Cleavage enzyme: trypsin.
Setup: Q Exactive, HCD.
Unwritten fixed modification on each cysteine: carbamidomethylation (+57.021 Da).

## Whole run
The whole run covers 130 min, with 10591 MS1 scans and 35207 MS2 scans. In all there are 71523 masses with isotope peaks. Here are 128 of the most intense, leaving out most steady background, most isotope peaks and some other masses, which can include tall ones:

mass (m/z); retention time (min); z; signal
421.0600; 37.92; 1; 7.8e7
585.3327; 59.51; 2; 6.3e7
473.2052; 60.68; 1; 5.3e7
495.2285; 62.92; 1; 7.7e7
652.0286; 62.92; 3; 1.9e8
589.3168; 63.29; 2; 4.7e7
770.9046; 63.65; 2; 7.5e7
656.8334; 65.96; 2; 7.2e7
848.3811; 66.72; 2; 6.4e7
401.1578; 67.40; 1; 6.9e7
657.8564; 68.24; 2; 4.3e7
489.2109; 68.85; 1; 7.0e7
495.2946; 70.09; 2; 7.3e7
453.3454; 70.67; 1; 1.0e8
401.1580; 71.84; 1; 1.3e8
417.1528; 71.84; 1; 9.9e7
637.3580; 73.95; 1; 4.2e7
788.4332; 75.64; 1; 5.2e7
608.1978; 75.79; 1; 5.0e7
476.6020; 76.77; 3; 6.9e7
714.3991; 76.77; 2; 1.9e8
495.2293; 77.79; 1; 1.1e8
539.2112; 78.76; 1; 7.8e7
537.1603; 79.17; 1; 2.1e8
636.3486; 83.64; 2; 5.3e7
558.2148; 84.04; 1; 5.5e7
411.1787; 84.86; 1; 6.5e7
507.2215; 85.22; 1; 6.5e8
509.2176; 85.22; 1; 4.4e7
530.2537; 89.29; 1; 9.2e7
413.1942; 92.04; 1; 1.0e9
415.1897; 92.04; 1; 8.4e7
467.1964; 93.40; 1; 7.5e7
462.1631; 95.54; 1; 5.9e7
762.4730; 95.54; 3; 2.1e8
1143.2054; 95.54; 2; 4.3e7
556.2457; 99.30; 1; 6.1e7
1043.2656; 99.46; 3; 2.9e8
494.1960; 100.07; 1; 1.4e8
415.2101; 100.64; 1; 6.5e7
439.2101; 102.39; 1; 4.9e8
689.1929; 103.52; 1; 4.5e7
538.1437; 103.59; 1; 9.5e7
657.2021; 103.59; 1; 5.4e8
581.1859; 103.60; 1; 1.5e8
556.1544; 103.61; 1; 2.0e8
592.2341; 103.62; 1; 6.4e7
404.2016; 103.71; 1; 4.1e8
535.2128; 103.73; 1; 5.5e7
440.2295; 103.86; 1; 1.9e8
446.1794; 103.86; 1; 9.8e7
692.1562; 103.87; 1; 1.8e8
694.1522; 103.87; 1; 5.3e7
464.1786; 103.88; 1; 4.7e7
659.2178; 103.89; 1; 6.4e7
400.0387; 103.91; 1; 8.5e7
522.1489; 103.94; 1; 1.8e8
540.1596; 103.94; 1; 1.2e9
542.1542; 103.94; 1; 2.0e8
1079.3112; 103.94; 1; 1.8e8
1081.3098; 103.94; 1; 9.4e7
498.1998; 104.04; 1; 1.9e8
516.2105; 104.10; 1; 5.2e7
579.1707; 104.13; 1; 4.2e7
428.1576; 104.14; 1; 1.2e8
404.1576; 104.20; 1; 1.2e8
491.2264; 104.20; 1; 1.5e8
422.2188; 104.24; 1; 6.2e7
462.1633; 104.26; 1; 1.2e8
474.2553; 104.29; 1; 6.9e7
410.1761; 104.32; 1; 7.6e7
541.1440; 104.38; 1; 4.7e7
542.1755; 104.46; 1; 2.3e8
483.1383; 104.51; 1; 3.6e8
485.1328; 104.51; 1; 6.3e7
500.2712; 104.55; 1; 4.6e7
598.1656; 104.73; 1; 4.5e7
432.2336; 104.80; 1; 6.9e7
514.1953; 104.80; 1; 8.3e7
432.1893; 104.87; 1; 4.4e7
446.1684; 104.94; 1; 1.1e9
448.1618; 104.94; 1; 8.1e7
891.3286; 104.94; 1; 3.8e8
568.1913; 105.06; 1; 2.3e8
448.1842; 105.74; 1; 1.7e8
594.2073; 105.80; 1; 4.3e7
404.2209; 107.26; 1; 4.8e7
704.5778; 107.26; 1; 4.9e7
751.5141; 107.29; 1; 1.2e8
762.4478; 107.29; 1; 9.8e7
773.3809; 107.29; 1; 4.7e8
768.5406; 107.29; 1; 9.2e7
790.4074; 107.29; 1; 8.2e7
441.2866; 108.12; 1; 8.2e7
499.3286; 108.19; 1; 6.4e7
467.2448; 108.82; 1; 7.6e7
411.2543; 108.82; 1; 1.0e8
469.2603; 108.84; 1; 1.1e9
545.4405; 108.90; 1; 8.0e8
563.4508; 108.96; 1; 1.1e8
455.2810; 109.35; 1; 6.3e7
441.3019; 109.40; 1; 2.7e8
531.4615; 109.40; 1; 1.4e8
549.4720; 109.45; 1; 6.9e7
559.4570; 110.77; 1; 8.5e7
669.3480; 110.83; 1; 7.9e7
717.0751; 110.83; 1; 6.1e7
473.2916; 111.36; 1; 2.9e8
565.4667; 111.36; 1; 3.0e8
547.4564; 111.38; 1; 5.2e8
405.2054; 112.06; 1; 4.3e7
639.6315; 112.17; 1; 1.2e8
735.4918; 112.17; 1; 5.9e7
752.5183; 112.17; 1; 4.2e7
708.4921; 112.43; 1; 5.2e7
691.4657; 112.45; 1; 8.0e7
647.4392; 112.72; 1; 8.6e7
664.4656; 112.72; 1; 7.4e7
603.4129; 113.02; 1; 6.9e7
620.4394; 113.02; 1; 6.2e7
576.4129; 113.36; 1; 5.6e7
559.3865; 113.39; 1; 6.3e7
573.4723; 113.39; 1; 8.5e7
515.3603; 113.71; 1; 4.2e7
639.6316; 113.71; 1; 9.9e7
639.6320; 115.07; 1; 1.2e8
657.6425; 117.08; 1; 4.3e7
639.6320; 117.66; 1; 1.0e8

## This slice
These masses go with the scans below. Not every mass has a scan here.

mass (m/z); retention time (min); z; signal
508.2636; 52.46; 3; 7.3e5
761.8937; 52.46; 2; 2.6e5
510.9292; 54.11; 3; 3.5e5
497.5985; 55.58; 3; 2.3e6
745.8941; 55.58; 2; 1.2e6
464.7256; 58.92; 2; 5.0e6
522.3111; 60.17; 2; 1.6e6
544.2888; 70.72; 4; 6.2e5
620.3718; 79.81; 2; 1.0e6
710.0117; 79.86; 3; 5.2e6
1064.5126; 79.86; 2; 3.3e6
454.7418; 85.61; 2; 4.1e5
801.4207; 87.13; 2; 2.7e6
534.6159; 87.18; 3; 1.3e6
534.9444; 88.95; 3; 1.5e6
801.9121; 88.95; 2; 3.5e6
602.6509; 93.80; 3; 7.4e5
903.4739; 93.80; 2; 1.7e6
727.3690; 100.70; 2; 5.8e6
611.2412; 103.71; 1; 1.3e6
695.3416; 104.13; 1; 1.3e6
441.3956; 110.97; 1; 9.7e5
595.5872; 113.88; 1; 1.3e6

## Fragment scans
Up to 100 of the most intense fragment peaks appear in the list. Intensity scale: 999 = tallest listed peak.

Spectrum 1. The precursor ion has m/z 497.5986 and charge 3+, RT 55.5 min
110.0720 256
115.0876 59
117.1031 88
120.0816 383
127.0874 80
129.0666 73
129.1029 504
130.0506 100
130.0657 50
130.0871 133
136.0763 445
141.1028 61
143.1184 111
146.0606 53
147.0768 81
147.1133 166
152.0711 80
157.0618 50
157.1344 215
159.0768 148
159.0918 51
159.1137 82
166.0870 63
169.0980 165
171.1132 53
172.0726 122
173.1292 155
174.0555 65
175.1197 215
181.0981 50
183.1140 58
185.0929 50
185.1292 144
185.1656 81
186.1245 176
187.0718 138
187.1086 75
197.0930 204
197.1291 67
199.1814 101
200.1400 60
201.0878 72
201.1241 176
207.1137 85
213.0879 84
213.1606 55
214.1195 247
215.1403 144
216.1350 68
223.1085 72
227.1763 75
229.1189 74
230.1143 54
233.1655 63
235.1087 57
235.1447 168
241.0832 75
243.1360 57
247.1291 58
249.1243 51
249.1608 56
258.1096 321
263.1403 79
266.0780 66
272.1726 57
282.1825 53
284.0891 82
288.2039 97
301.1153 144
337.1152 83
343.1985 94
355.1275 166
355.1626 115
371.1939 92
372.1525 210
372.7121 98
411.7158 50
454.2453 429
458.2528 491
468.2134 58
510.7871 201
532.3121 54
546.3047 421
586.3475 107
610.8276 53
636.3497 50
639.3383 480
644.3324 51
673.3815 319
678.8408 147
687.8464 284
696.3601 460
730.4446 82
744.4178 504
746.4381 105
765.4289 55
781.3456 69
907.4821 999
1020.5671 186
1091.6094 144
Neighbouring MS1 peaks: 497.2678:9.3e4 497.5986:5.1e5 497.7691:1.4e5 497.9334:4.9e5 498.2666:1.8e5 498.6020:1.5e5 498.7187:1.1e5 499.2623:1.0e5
Best candidate: VNGEAIYASKPWR (prob. 99%)
Matched peaks: 136.0763 Y immonium, 157.1344 int AI-28, 159.0768 int AS, 159.0918 W immonium, 172.0726 int NG, 175.1197 y1, 185.1292 int AI, 186.1245 a2, 187.0718 int GE, 197.0930 b2-17, 201.0878 int EA, 207.1137 int YA-28, 214.1195 b2, 216.1350 int SK, 235.1087 int YA, 258.1096 int GEA, 301.1153 int NGE, 371.1939 int GEAI, 372.1525 int NGEA, 372.7121 y6^2, 454.2453 y7^2, 458.2528 y3, 510.7871 y8^2, 546.3047 y9^2, 586.3475 y4, 610.8276 y10^2, 639.3383 y11^2, 673.3815 y5, 687.8464 y12-17^2, 696.3601 y12^2, 744.4178 y6, 907.4821 y7, 1020.5671 y8, 1091.6094 y9

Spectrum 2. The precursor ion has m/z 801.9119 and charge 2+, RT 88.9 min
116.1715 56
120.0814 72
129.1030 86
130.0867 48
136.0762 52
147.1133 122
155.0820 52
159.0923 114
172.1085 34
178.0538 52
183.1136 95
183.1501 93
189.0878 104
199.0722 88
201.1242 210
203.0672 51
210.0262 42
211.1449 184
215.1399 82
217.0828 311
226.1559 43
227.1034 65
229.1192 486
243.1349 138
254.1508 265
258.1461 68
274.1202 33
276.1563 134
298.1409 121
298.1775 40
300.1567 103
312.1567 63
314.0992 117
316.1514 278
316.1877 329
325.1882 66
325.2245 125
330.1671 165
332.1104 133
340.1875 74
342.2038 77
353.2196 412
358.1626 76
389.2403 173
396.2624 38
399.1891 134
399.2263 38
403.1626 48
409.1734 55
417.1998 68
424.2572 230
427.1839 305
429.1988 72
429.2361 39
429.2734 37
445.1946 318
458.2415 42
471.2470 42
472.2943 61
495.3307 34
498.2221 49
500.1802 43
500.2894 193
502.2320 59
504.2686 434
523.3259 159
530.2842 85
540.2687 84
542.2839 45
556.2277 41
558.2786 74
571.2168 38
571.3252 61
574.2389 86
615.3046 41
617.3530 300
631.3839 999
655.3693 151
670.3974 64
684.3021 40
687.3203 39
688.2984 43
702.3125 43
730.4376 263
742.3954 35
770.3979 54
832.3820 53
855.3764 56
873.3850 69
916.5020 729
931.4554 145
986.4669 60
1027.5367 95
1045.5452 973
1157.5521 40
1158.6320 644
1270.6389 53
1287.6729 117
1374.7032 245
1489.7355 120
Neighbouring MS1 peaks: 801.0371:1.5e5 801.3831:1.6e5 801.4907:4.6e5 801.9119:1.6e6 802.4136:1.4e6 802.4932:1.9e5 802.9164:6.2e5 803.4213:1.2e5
Best candidate: LN[Deamidated]SELEDALIDLEK (prob. 99%)
Matched peaks: 129.1030 y1-18, 130.0867 y1-17, 147.1133 y1, 189.0878 int SE-28, 199.0722 int SE-18, 201.1242 a2, 203.0672 int N[Deamidated]S, 215.1399 int EL-28, 217.0828 int SE, 229.1192 b2, 243.1349 int EL, 258.1461 y2-18, 276.1563 y2, 298.1409 b3-18, 300.1567 int DAL, 312.1567 int SEL-18, 314.0992 int N[Deamidated]SE-18, 316.1514 b3, 330.1671 int SEL, 332.1104 int N[Deamidated]SE, 342.2038 int LID, 358.1626 int LED, 389.2403 y3, 417.1998 a4, 427.1839 b4-18, 429.1988 int LEDA, 445.1946 b4, 471.2470 int IDLE, 504.2686 y4, 530.2842 a5, 540.2687 b5-18, 558.2786 b5, 617.3530 y5, 687.3203 b6, 730.4376 y6, 855.3764 b8-18, 873.3850 b8, 916.5020 y8, 986.4669 b9, 1027.5367 y9-18, 1045.5452 y9, 1158.6320 y10, 1270.6389 y11-17, 1287.6729 y11, 1374.7032 y12, 1489.7355 y13

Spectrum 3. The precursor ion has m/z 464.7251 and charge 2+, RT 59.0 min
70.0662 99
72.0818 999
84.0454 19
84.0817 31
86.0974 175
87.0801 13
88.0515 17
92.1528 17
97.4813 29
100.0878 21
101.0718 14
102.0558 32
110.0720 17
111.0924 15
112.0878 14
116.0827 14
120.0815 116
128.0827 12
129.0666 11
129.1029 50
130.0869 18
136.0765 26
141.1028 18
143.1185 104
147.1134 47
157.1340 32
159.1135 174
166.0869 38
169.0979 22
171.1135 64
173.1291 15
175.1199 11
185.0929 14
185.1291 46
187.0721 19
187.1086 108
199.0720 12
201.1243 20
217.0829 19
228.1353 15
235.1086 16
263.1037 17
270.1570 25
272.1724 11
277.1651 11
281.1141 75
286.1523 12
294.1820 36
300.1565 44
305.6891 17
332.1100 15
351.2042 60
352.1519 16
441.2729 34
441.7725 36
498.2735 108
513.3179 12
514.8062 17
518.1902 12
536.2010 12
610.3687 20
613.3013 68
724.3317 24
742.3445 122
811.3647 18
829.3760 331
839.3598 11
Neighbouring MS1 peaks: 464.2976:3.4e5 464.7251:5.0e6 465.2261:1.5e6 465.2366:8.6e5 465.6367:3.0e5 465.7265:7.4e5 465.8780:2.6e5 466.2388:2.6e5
Best candidate: VSEDFGFK (prob. 99%)
Matched peaks: 72.0818 V immonium, 84.0454 E-18 immonium, 84.0817 K-17 immonium, 102.0558 E immonium, 120.0815 F immonium, 129.1029 y1-18, 130.0869 y1-17, 147.1134 y1, 159.1135 a2, 169.0979 b2-18, 187.1086 b2, 199.0720 int SE-18, 217.0829 int SE, 235.1086 int DF-28, 263.1037 int DF, 294.1820 y2, 332.1100 int SED, 351.2042 y3, 498.2735 y4, 613.3013 y5, 724.3317 y6-18, 742.3445 y6, 811.3647 y7-18, 829.3760 y7

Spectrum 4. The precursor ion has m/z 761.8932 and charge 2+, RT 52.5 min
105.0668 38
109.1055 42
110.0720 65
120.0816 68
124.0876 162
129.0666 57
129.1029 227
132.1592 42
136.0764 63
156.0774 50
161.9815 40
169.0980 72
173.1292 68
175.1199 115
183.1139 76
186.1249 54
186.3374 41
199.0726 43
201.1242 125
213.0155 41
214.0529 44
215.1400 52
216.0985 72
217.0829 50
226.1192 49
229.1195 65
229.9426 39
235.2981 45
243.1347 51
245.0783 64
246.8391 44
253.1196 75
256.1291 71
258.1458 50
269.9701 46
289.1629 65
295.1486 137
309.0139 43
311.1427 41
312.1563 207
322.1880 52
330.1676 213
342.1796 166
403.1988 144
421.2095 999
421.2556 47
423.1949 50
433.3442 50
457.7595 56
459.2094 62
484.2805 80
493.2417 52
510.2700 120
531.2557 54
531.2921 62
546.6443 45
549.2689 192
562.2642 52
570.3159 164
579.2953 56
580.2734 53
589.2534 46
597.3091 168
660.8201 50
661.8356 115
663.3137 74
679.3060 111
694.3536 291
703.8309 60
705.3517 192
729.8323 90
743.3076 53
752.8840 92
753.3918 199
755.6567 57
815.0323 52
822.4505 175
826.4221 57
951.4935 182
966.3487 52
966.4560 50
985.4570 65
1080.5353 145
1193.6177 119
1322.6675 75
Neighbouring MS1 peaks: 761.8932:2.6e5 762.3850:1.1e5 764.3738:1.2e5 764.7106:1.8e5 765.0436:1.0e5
Best candidate: LSELEEKYEINR (prob. 99%)
Matched peaks: 136.0764 Y immonium, 173.1292 a2, 175.1199 y1, 183.1139 b2-18, 201.1242 b2, 289.1629 y2, 312.1563 b3-18, 330.1676 b3, 403.1988 int EKY-18, 421.2095 int EKY, 459.2094 int SELE, 531.2921 y4, 597.3091 y9^2, 661.8356 y10^2, 694.3536 y5, 705.3517 y11^2, 752.8840 precursor-18^2, 822.4505 y6, 951.4935 y7, 1080.5353 y8, 1193.6177 y9, 1322.6675 y10

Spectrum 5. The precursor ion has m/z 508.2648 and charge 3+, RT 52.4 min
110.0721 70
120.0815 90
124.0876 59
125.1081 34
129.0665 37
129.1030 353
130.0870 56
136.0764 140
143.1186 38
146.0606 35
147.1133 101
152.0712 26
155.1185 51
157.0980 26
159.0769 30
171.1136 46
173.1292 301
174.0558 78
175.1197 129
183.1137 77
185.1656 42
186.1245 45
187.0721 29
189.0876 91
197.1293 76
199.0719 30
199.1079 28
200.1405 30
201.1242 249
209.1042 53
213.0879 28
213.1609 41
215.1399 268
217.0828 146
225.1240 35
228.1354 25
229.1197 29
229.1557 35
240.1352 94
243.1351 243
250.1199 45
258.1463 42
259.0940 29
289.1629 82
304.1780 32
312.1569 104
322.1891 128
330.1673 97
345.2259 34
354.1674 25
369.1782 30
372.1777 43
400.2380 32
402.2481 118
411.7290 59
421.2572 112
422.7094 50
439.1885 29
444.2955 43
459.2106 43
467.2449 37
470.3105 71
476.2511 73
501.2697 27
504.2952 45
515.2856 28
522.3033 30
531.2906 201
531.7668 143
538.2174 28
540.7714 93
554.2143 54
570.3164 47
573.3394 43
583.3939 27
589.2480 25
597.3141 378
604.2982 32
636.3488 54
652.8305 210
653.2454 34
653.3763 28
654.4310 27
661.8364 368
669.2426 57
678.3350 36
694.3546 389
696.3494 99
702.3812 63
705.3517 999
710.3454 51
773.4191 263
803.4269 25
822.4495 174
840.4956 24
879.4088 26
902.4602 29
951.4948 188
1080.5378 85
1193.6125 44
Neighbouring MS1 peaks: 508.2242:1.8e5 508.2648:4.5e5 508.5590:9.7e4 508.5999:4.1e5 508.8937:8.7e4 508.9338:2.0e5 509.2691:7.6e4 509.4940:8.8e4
The same neutral mass as scan 4, at another charge and at about the same time. Shared peaks include that scan's y5, y6, y7, y8, y9, y9^2, y10^2 and y11^2.
Best candidate: LSELEEKYEINR (prob. 99%)
Matched peaks: 136.0764 Y immonium, 173.1292 a2, 175.1197 y1, 183.1137 b2-18, 189.0876 int SE-28, 199.0719 int SE-18, 200.1405 int IN-28, 201.1242 b2, 215.1399 int EL-28, 217.0828 int SE, 225.1240 int EL-18, 228.1354 int IN, 240.1352 int EK-18, 243.1351 int EL, 258.1463 int EK, 259.0940 int EE, 289.1629 y2, 312.1569 b3-18, 330.1673 b3, 354.1674 int ELE-18, 372.1777 int ELE, 402.2481 y3, 411.7290 y6^2, 459.2106 int SELE, 467.2449 y7-18^2, 476.2511 y7^2, 531.2906 y4, 531.7668 y8-18^2, 540.7714 y8^2, 597.3141 y9^2, 652.8305 y10-18^2, 661.8364 y10^2, 694.3546 y5, 696.3494 y11-18^2, 705.3517 y11^2, 822.4495 y6, 951.4948 y7, 1080.5378 y8, 1193.6125 y9

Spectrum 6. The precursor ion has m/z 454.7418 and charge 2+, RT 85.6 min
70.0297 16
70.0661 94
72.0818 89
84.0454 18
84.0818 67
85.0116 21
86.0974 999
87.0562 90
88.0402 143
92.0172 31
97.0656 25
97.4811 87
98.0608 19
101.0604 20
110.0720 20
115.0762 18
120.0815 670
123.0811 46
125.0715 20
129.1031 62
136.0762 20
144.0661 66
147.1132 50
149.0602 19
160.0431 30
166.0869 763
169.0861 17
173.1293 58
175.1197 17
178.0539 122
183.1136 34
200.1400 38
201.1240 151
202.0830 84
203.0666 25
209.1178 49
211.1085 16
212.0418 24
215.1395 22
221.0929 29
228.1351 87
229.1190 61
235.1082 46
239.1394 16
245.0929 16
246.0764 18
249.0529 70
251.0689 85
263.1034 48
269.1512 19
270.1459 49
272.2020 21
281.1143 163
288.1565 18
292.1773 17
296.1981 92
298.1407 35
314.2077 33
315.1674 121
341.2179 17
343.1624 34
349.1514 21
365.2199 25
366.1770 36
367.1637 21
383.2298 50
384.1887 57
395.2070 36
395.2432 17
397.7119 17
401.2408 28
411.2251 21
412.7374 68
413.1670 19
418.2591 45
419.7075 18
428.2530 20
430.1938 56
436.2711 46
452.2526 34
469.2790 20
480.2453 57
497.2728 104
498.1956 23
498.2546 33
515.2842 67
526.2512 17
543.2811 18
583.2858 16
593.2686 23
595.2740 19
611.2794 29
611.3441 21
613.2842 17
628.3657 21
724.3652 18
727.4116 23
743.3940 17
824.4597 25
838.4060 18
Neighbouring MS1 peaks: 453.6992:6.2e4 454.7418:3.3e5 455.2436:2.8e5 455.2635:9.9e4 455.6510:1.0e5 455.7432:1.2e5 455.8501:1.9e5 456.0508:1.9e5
Best candidate: LSISNLDF (prob. 98%)
Matched peaks: 86.0974 L/I immonium, 87.0562 N immonium, 88.0402 D immonium, 120.0815 F immonium, 166.0869 y1, 173.1293 a2, 183.1136 b2-18, 200.1400 int NL-28, 201.1240 b2, 202.0830 int SN, 228.1351 int NL, 229.1190 int LD, 263.1034 y2-18, 270.1459 int SIS-18, 281.1143 y2, 288.1565 int SIS, 296.1981 b3-18, 314.2077 b3, 315.1674 int ISN, 343.1624 int NLD, 383.2298 b4-18, 401.2408 b4, 428.2530 int ISNL, 430.1938 int SNLD, 497.2728 b5-18, 498.2546 b5-17, 515.2842 b5, 595.2740 y5, 611.3441 b6-17, 628.3657 b6, 743.3940 b7

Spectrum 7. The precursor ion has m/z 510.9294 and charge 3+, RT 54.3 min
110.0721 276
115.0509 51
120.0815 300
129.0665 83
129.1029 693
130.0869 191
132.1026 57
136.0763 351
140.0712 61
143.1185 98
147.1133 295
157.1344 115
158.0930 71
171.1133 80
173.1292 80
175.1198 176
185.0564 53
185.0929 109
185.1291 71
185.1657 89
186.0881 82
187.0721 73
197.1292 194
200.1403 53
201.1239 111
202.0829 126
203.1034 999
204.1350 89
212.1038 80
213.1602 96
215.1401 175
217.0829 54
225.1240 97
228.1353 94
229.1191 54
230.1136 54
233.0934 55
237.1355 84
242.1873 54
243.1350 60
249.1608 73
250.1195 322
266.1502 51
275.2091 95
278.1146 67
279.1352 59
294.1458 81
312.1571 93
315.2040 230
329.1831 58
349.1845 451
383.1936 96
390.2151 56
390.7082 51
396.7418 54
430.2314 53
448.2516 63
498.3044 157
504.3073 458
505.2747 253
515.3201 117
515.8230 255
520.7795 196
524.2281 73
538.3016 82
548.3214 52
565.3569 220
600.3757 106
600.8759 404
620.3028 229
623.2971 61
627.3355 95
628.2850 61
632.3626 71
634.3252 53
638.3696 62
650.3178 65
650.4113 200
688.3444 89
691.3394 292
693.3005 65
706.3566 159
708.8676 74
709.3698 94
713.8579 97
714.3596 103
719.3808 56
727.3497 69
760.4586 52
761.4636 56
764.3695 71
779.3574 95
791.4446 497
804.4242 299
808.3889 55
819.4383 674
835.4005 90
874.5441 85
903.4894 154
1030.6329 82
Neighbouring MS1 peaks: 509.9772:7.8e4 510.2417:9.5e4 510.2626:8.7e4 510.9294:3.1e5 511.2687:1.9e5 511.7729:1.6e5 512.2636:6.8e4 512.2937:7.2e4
Best candidate: NYNVHVLADGVSSR (prob. 99%)
Matched peaks: 110.0721 H immonium, 136.0763 Y immonium, 158.0930 y1-17, 175.1198 y1, 250.1195 a2, 278.1146 b2, 349.1845 y3, 448.2516 y4, 505.2747 y5, 520.7795 y10^2, 620.3028 y6, 627.3355 y12^2, 628.2850 b5, 691.3394 y7, 708.8676 y13^2, 709.3698 y13^2 iso1, 727.3497 b6, 804.4242 y8, 903.4894 y9

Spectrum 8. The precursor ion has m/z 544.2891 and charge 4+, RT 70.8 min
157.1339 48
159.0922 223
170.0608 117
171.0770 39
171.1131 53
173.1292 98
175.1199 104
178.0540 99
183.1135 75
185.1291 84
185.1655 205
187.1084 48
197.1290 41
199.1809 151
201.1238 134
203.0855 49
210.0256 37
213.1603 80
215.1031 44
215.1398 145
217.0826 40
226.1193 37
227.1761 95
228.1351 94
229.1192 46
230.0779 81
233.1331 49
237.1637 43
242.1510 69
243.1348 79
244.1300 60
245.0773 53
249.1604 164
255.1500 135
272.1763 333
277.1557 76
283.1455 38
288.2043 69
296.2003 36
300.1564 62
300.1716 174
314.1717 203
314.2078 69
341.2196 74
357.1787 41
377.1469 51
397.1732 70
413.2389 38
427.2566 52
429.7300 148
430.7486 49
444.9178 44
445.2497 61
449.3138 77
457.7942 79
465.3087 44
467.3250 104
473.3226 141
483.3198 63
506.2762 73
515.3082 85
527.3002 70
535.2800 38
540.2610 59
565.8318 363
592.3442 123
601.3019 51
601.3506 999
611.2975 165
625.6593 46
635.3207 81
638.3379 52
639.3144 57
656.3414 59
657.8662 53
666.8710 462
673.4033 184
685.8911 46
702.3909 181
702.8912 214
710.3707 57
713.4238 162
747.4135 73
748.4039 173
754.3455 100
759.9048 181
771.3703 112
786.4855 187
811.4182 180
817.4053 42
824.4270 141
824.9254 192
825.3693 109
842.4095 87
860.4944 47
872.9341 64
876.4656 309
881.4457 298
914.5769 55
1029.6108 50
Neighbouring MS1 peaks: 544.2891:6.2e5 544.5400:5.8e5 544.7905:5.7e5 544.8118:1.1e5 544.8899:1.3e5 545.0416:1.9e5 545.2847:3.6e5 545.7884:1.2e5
Best candidate: WLLNEDAMATDKLAEGIRK (prob. 99%)
Matched peaks: 157.1339 int LA-28, 159.0922 W immonium, 171.1131 int GI, 185.1291 int LA, 199.1809 int LL-28, 203.0855 int AM, 217.0826 int TD, 227.1761 int LL, 228.1351 int LN, 237.1637 y4^2, 244.1300 int DK, 245.0773 int ED, 272.1763 a2, 300.1564 int EGI, 300.1716 b2, 314.1717 int LAE, 341.2196 int LLN, 357.1787 int LNE, 444.9178 y12^3, 445.2497 y12^3 iso1, 457.7942 y8^2, 473.3226 y4, 515.3082 y9^2, 527.3002 b4, 565.8318 y10^2, 592.3442 y11-18^2, 601.3506 y11^2, 625.6593 y17^3, 638.3379 b5-18, 639.3144 b5-17, 656.3414 b5, 657.8662 y12-18^2, 666.8710 y12^2, 673.4033 y6, 702.3909 y13^2, 702.8912 y13^2 iso1, 754.3455 b6-17, 759.9048 y14^2, 771.3703 b6, 786.4855 y7, 824.4270 y15^2, 824.9254 y15^2 iso1, 842.4095 b7, 872.9341 y16-17^2, 881.4457 y16^2, 914.5769 y8, 1029.6108 y9

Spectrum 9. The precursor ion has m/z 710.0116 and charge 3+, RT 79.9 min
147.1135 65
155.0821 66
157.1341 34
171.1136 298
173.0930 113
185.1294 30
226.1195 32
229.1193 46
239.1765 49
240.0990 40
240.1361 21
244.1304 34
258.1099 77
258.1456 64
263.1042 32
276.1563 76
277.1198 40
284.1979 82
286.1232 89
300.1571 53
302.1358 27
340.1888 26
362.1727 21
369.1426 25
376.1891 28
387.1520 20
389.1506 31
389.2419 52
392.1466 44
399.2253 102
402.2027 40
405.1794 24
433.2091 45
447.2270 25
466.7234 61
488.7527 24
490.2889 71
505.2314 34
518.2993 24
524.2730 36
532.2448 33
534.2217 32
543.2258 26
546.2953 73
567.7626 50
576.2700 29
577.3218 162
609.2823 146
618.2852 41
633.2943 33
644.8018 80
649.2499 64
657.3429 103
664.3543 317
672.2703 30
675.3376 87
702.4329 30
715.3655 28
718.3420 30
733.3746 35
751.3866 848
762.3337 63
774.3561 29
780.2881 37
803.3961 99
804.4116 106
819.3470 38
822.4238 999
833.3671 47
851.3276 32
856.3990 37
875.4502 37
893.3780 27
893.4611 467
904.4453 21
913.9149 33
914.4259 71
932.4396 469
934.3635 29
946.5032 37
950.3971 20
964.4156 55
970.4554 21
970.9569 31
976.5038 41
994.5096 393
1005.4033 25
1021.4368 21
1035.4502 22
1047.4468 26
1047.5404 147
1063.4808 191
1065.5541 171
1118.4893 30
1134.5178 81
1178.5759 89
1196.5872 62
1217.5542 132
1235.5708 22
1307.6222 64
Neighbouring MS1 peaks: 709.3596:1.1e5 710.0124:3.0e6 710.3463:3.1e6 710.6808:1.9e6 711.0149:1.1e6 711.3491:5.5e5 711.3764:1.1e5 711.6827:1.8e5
Best candidate: VALDFEQEM[Oxidation]ATAAASTSLEK (prob. 98%)
Matched peaks: 147.1135 y1, 171.1136 b2, 226.1195 int ATA-18, 244.1304 int ATA, 258.1456 y2-18, 276.1563 y2, 284.1979 b3, 300.1571 int ALD, 369.1426 int EQE-18, 376.1891 int LDF, 387.1520 int EQE, 389.2419 y3, 392.1466 int DFE, 399.2253 b4, 405.1794 int FEQ, 447.2270 int ALDF, 505.2314 int LDFE, 518.2993 a5, 534.2217 int FEQE, 546.2953 b5, 577.3218 y5, 664.3543 y6, 675.3376 b6, 718.3420 y14-18^2, 803.3961 b7, 856.3990 y16-18^2, 904.4453 a8, 913.9149 y17-18^2, 914.4259 b8-18, 932.4396 b8, 970.4554 y18-18^2, 970.9569 y18-18^2 iso1, 1178.5759 y12-18, 1196.5872 y12, 1307.6222 y13-18

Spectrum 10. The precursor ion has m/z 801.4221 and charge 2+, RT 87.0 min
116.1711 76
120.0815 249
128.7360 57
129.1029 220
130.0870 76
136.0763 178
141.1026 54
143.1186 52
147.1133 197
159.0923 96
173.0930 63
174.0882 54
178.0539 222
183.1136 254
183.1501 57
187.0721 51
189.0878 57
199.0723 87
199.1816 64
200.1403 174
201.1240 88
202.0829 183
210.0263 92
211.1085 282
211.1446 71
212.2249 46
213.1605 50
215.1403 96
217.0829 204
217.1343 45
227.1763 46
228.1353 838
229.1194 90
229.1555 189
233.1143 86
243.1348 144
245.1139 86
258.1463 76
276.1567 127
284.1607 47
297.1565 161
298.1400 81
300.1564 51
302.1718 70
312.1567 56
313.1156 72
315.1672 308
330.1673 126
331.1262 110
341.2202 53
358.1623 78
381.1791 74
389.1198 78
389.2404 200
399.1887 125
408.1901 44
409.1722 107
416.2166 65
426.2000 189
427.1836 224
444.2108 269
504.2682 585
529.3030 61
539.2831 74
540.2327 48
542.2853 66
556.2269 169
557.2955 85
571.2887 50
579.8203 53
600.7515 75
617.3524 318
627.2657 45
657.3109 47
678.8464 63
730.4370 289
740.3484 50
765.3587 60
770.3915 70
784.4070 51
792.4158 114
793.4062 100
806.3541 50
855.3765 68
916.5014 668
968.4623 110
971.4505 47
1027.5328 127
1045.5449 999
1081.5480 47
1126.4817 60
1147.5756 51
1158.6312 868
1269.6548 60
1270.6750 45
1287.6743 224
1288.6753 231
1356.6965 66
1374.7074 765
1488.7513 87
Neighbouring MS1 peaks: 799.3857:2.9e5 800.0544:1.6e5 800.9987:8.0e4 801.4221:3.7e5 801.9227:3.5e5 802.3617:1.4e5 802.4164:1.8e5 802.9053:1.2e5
Against scan 2, this peptide measures about 0.98 Da lighter. Shared peaks include that scan's y4, y5, y6, y8, y9, y10, y11 and y12. Moved by the same mass: scan 2's b2 to 228.1353, b3 to 315.1672, b4 to 444.2108, b5 to 557.2955, y13 to 1488.7513.
Best candidate: LNSELEDALIDLEK (prob. 99%)
Matched peaks: 129.1029 y1-18, 130.0870 y1-17, 147.1133 y1, 174.0882 int NS-28, 187.0721 int DA, 189.0878 int SE-28, 199.0723 int SE-18, 199.1816 int LI-28, 200.1403 a2, 201.1240 int ID-28, 202.0829 int NS, 211.1085 b2-17, 215.1403 int EL-28, 217.0829 int SE, 227.1763 int LI, 228.1353 b2, 229.1194 int ID, 243.1348 int EL, 258.1463 y2-18, 276.1567 y2, 297.1565 b3-18, 298.1400 b3-17, 300.1564 int DAL, 312.1567 int SEL-18, 313.1156 int NSE-18, 315.1672 b3, 330.1673 int SEL, 331.1262 int NSE, 358.1623 int LED, 389.2404 y3, 416.2166 a4, 426.2000 b4-18, 427.1836 b4-17, 444.2108 b4, 504.2682 y4, 529.3030 a5, 539.2831 b5-18, 557.2955 b5, 579.8203 y10^2, 617.3524 y5, 678.8464 y12-18^2, 730.4370 y6, 792.4158 precursor-18^2, 855.3765 b8-17, 916.5014 y8, 968.4623 b9-17, 1027.5328 y9-18, 1045.5449 y9, 1081.5480 b10-17, 1158.6312 y10, 1269.6548 y11-18, 1287.6743 y11, 1288.6753 y11 iso1, 1356.6965 y12-18, 1374.7074 y12, 1488.7513 y13

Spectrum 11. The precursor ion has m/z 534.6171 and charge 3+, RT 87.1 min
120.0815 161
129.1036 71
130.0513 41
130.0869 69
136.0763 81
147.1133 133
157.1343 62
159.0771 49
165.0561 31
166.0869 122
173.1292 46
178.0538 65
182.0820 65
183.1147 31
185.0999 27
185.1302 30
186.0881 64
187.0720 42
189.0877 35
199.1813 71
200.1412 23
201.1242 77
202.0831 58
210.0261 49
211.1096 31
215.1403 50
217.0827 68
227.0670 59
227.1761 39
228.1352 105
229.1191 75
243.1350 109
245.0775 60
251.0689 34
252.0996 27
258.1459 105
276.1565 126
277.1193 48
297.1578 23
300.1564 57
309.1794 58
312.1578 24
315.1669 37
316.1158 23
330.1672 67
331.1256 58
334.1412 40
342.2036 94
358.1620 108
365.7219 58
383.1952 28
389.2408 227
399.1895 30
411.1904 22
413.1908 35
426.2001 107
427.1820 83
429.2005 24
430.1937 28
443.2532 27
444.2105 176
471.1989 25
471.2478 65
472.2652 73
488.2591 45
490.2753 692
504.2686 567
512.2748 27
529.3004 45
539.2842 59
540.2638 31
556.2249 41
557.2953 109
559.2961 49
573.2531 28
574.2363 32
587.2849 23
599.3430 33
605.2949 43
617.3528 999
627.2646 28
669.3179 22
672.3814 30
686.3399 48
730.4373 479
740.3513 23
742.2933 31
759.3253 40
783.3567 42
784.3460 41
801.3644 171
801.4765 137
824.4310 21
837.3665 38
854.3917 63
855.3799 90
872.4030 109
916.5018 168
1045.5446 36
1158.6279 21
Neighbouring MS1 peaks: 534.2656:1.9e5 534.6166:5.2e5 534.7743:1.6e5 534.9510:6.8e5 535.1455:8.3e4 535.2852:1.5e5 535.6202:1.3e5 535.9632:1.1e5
The same neutral mass as scan 10, at another charge and at about the same time. Recurring here: that scan's y2, y3, y4, y5, y6, y8, y9 and y10.
Best candidate: LNSELEDALIDLEK (prob. 99%)
Matched peaks: 129.1036 y1-18, 130.0869 y1-17, 147.1133 y1, 157.1343 int AL-28, 159.0771 int DA-28, 185.1302 int AL, 187.0720 int DA, 189.0877 int SE-28, 199.1813 int LI-28, 200.1412 a2, 201.1242 int ID-28, 202.0831 int NS, 211.1096 b2-17, 215.1403 int EL-28, 217.0827 int SE, 227.0670 int ED-18, 227.1761 int LI, 228.1352 b2, 229.1191 int ID, 243.1350 int EL, 245.0775 int ED, 258.1459 y2-18, 276.1565 y2, 297.1578 b3-18, 300.1564 int DAL, 309.1794 y5^2, 312.1578 int SEL-18, 315.1669 b3, 316.1158 int EDA, 330.1672 int SEL, 331.1256 int NSE, 342.2036 int LID, 358.1620 int LED, 365.7219 y6^2, 389.2408 y3, 426.2001 b4-18, 427.1820 b4-17, 429.2005 int LEDA, 444.2105 b4, 471.2478 int IDLE, 504.2686 y4, 529.3004 a5, 539.2842 b5-18, 540.2638 b5-17, 557.2953 b5, 599.3430 y5-18, 617.3528 y5, 669.3179 b6-17, 686.3399 b6, 730.4373 y6, 783.3567 b7-18, 784.3460 b7-17, 801.3644 b7, 801.4765 y7, 854.3917 b8-18, 855.3799 b8-17, 872.4030 b8, 916.5018 y8, 1045.5446 y9, 1158.6279 y10

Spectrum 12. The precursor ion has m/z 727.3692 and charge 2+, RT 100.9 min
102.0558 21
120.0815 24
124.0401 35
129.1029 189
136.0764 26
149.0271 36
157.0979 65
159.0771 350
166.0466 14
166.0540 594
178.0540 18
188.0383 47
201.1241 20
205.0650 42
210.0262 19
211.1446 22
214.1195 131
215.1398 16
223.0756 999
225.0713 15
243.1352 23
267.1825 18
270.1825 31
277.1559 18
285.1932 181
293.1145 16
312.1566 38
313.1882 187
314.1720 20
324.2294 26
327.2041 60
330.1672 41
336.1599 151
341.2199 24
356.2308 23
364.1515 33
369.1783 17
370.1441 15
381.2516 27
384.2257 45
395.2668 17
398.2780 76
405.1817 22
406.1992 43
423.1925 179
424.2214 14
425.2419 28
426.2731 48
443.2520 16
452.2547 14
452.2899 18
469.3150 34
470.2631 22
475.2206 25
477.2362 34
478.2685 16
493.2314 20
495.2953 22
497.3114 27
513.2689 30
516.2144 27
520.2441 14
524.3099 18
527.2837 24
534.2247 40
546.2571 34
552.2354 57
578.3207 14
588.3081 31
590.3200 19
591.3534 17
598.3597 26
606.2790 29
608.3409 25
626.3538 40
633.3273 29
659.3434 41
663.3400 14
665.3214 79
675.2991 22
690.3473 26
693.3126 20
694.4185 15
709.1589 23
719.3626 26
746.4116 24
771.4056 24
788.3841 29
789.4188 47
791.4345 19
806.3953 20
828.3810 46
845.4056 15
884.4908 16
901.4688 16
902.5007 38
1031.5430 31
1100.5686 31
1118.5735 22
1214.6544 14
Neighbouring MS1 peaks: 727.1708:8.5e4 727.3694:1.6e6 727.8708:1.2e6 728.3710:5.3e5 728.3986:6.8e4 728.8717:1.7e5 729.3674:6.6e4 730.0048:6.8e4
Best candidate: GVAVIADYLESLGM[Oxidation] (prob. 99%)
Matched peaks: 102.0558 E immonium, 129.1029 a2, 136.0764 Y immonium, 157.0979 b2, 159.0771 y2-64, 166.0540 y1, 201.1241 int SL, 205.0650 y2-18, 215.1398 int LE-28, 223.0756 y2, 243.1352 int LE, 270.1825 int VAV, 277.1559 int YL, 312.1566 int LES-18, 327.2041 b4, 330.1672 int LES, 336.1599 y3, 405.1817 y4-18, 406.1992 int YLE, 423.1925 y4, 443.2520 int LESL, 493.2314 int YLES, 534.2247 y5-18, 552.2354 y5, 598.3597 a7, 608.3409 b7-18, 626.3538 b7, 665.3214 y6, 771.4056 b8-18, 789.4188 b8, 828.3810 y7, 884.4908 b9-18, 902.5007 b9, 1031.5430 b10, 1100.5686 b11-18, 1118.5735 b11

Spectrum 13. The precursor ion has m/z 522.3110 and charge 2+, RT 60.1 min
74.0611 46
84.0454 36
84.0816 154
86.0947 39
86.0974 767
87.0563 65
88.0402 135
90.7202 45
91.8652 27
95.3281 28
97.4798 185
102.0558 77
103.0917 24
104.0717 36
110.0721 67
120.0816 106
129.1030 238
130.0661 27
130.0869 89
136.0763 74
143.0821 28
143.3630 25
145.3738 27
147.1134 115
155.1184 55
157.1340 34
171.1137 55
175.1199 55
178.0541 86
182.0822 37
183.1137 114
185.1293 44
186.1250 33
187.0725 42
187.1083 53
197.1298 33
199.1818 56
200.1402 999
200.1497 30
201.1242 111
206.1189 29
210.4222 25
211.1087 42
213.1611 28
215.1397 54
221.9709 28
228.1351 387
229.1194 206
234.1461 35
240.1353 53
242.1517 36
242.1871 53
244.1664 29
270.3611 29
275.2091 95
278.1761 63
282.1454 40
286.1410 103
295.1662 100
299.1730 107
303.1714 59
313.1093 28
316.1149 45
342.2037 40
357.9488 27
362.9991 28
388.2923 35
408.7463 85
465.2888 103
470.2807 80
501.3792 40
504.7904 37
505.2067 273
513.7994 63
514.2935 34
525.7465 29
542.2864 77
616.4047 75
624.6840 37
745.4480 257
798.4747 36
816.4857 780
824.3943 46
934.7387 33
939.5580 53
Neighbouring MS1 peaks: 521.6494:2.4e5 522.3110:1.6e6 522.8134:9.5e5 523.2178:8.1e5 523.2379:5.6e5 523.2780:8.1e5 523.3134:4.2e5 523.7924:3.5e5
Best candidate: NLAEDILKK (prob. 99%)
Matched peaks: 84.0454 E-18 immonium, 84.0816 K-17 immonium, 86.0974 L/I immonium, 87.0563 a1, 88.0402 D immonium, 102.0558 E immonium, 129.1030 y1-18, 130.0869 y1-17, 147.1134 y1, 157.1340 int LA-28, 185.1293 int LA, 200.1402 a2, 201.1242 int DI-28, 211.1087 b2-17, 228.1351 b2, 229.1194 int DI, 242.1871 int LK, 275.2091 y2, 282.1454 b3-17, 299.1730 b3, 316.1149 int AED, 342.2037 int DIL, 388.2923 y3, 408.7463 y7^2, 465.2888 y8^2, 501.3792 y4, 513.7994 precursor-17^2, 616.4047 y5, 745.4480 y6, 798.4747 y7-18, 816.4857 y7

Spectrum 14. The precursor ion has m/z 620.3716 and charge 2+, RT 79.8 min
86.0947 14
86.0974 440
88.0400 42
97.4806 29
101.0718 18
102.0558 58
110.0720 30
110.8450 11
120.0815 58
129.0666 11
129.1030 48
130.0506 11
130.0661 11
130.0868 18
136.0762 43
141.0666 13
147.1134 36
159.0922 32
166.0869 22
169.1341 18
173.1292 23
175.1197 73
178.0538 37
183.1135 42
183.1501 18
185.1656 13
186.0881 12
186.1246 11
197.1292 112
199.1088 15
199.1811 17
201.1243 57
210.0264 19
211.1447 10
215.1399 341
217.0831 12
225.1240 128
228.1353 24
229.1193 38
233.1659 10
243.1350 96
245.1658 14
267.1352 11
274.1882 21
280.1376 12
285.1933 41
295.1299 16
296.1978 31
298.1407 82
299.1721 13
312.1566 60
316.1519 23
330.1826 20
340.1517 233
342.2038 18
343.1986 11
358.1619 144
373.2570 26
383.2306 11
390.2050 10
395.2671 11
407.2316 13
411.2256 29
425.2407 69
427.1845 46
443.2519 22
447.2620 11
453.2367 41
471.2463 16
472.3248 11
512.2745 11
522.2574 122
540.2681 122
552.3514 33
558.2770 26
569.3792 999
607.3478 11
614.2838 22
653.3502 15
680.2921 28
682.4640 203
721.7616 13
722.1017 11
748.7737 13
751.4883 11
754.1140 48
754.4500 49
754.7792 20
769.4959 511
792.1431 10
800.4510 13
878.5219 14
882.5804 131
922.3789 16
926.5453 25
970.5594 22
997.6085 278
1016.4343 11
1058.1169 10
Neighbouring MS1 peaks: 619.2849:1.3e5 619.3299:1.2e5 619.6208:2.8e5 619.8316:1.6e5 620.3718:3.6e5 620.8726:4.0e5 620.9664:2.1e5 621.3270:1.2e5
Best candidate: ELDLSIPVVVR (prob. 99%)
Matched peaks: 86.0974 L/I immonium, 88.0400 D immonium, 102.0558 a1, 169.1341 int PV-28, 173.1292 int LS-28, 175.1197 y1, 183.1135 int LS-18, 183.1501 int IP-28, 197.1292 int PV, 201.1243 int LS, 211.1447 int IP, 215.1399 a2, 225.1240 b2-18, 229.1193 int LD, 243.1350 b2, 274.1882 y2, 285.1933 y5^2, 296.1978 int PVV, 298.1407 int DLS-18, 316.1519 int DLS, 340.1517 b3-18, 342.2038 int LDL, 358.1619 b3, 373.2570 y3, 395.2671 int PVVV, 443.2519 a4, 453.2367 b4-18, 471.2463 b4, 472.3248 y4, 540.2681 b5-18, 552.3514 y5-17, 558.2770 b5, 569.3792 y5, 653.3502 b6-18, 682.4640 y6, 751.4883 y7-18, 769.4959 y7, 882.5804 y8, 997.6085 y9

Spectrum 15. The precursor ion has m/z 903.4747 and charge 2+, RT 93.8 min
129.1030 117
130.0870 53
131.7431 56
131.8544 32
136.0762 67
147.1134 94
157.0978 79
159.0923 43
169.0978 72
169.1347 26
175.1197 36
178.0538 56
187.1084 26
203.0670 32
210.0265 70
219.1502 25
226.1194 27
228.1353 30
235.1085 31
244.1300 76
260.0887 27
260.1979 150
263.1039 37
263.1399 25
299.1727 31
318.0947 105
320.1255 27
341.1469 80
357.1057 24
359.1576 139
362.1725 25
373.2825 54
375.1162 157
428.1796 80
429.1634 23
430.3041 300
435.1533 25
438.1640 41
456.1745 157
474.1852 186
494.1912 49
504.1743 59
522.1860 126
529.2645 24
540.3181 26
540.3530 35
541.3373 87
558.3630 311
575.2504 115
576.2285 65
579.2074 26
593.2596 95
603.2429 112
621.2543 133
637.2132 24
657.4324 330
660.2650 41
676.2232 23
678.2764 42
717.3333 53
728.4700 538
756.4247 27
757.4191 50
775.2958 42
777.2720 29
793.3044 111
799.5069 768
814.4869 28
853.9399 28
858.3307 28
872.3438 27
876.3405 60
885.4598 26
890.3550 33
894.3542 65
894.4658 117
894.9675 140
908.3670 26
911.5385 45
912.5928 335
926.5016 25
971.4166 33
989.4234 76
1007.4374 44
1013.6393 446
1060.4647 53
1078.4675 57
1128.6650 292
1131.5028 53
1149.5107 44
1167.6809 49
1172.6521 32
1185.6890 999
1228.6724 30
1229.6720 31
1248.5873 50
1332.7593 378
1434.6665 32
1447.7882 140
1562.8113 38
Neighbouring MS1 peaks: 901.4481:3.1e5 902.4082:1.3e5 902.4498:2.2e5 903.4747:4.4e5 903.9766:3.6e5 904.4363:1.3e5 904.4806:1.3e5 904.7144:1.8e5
Best candidate: VGSDDFGDTLAAVQGLLK (prob. 99%)
Matched peaks: 129.1030 a2, 130.0870 y1-17, 147.1134 y1, 157.0978 b2, 203.0670 int SD, 226.1194 b3-18, 228.1353 int VQ, 235.1085 int DF-28, 244.1300 b3, 260.0887 int GSD, 260.1979 y2, 263.1039 int DF, 299.1727 int AVQ, 318.0947 int SDD, 320.1255 int DFG, 341.1469 b4-18, 359.1576 b4, 373.2825 y3, 375.1162 int GSDD, 430.3041 y4, 435.1533 int DDFG, 456.1745 b5-18, 474.1852 b5, 541.3373 y5-17, 558.3630 y5, 593.2596 a6, 603.2429 b6-18, 621.2543 b6, 657.4324 y6, 660.2650 b7-18, 678.2764 b7, 728.4700 y7, 775.2958 b8-18, 793.3044 b8, 799.5069 y8, 853.9399 y17^2, 876.3405 b9-18, 894.3542 b9, 894.4658 precursor-18^2, 894.9675 precursor-18^2 iso1, 912.5928 y9, 989.4234 b10-18, 1007.4374 b10, 1013.6393 y10, 1060.4647 b11-18, 1078.4675 b11, 1128.6650 y11, 1131.5028 b12-18, 1149.5107 b12, 1167.6809 y12-18, 1185.6890 y12, 1248.5873 b13, 1332.7593 y13, 1447.7882 y14, 1562.8113 y15

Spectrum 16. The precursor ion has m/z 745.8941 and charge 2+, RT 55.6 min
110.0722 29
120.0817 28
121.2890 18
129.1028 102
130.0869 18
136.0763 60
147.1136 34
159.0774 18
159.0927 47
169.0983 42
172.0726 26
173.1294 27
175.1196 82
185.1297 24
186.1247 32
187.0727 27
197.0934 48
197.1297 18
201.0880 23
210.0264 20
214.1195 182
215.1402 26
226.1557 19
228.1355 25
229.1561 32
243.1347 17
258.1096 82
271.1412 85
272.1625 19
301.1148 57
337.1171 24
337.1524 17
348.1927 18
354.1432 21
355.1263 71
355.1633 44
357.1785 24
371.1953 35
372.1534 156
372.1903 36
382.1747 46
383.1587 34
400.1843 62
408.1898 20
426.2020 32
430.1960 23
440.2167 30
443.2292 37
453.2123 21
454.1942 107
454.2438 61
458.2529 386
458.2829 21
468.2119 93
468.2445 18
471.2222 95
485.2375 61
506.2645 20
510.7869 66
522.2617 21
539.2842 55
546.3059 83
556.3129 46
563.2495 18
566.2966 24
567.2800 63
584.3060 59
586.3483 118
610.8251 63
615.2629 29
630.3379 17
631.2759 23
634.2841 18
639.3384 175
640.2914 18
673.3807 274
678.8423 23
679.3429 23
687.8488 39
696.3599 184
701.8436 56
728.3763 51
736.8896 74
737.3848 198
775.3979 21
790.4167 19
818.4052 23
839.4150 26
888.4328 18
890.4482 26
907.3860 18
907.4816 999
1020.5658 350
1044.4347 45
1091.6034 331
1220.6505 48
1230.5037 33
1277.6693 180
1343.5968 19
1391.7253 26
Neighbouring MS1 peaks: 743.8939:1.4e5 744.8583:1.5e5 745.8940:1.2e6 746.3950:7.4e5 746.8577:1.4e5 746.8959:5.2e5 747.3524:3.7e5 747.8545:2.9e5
The same neutral mass as scan 1, at another charge and at about the same time. Recurring here: that scan's y7^2, y8, y8^2, y9, y9^2, y10^2, y11^2 and y12^2.
Best candidate: VNGEAIYASKPWR (prob. 99%)
Matched peaks: 136.0763 Y immonium, 159.0774 int AS, 159.0927 W immonium, 172.0726 int NG, 175.1196 y1, 185.1297 int AI, 186.1247 a2, 187.0727 int GE, 197.0934 b2-17, 201.0880 int EA, 214.1195 b2, 226.1557 int KP, 258.1096 int GEA, 271.1412 b3, 301.1148 int NGE, 348.1927 int AIY, 371.1953 int GEAI, 372.1534 int NGEA, 372.1903 a4, 382.1747 b4-18, 383.1587 b4-17, 400.1843 b4, 443.2292 a5, 453.2123 b5-18, 454.1942 b5-17, 454.2438 y7^2, 458.2529 y3, 471.2222 b5, 510.7869 y8^2, 546.3059 y9^2, 556.3129 a6, 566.2966 b6-18, 567.2800 b6-17, 584.3060 b6, 586.3483 y4, 610.8251 y10^2, 630.3379 y11-18^2, 639.3384 y11^2, 673.3807 y5, 687.8488 y12-17^2, 696.3599 y12^2, 736.8896 precursor-18^2, 737.3848 precursor-17^2, 790.4167 a8, 818.4052 b8, 890.4482 y7-17, 907.4816 y7, 1020.5658 y8, 1091.6034 y9, 1220.6505 y10, 1277.6693 y11

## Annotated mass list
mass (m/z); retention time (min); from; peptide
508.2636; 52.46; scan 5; LSELEEKYEINR
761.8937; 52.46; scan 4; LSELEEKYEINR
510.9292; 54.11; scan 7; NYNVHVLADGVSSR
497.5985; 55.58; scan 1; VNGEAIYASKPWR
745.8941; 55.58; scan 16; VNGEAIYASKPWR
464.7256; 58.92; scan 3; VSEDFGFK
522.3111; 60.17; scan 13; NLAEDILKK
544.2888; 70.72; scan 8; WLLNEDAMATDKLAEGIRK
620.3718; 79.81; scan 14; ELDLSIPVVVR
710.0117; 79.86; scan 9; VALDFEQEM[Oxidation]ATAAASTSLEK
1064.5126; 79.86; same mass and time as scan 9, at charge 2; VALDFEQEM[Oxidation]ATAAASTSLEK
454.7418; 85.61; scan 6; LSISNLDF
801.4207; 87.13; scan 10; LNSELEDALIDLEK
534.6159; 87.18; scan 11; LNSELEDALIDLEK
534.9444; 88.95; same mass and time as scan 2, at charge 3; LN[Deamidated]SELEDALIDLEK
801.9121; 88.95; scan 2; LN[Deamidated]SELEDALIDLEK
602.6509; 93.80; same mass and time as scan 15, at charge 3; VGSDDFGDTLAAVQGLLK
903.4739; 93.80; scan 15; VGSDDFGDTLAAVQGLLK
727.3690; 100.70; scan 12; GVAVIADYLESLGM[Oxidation]
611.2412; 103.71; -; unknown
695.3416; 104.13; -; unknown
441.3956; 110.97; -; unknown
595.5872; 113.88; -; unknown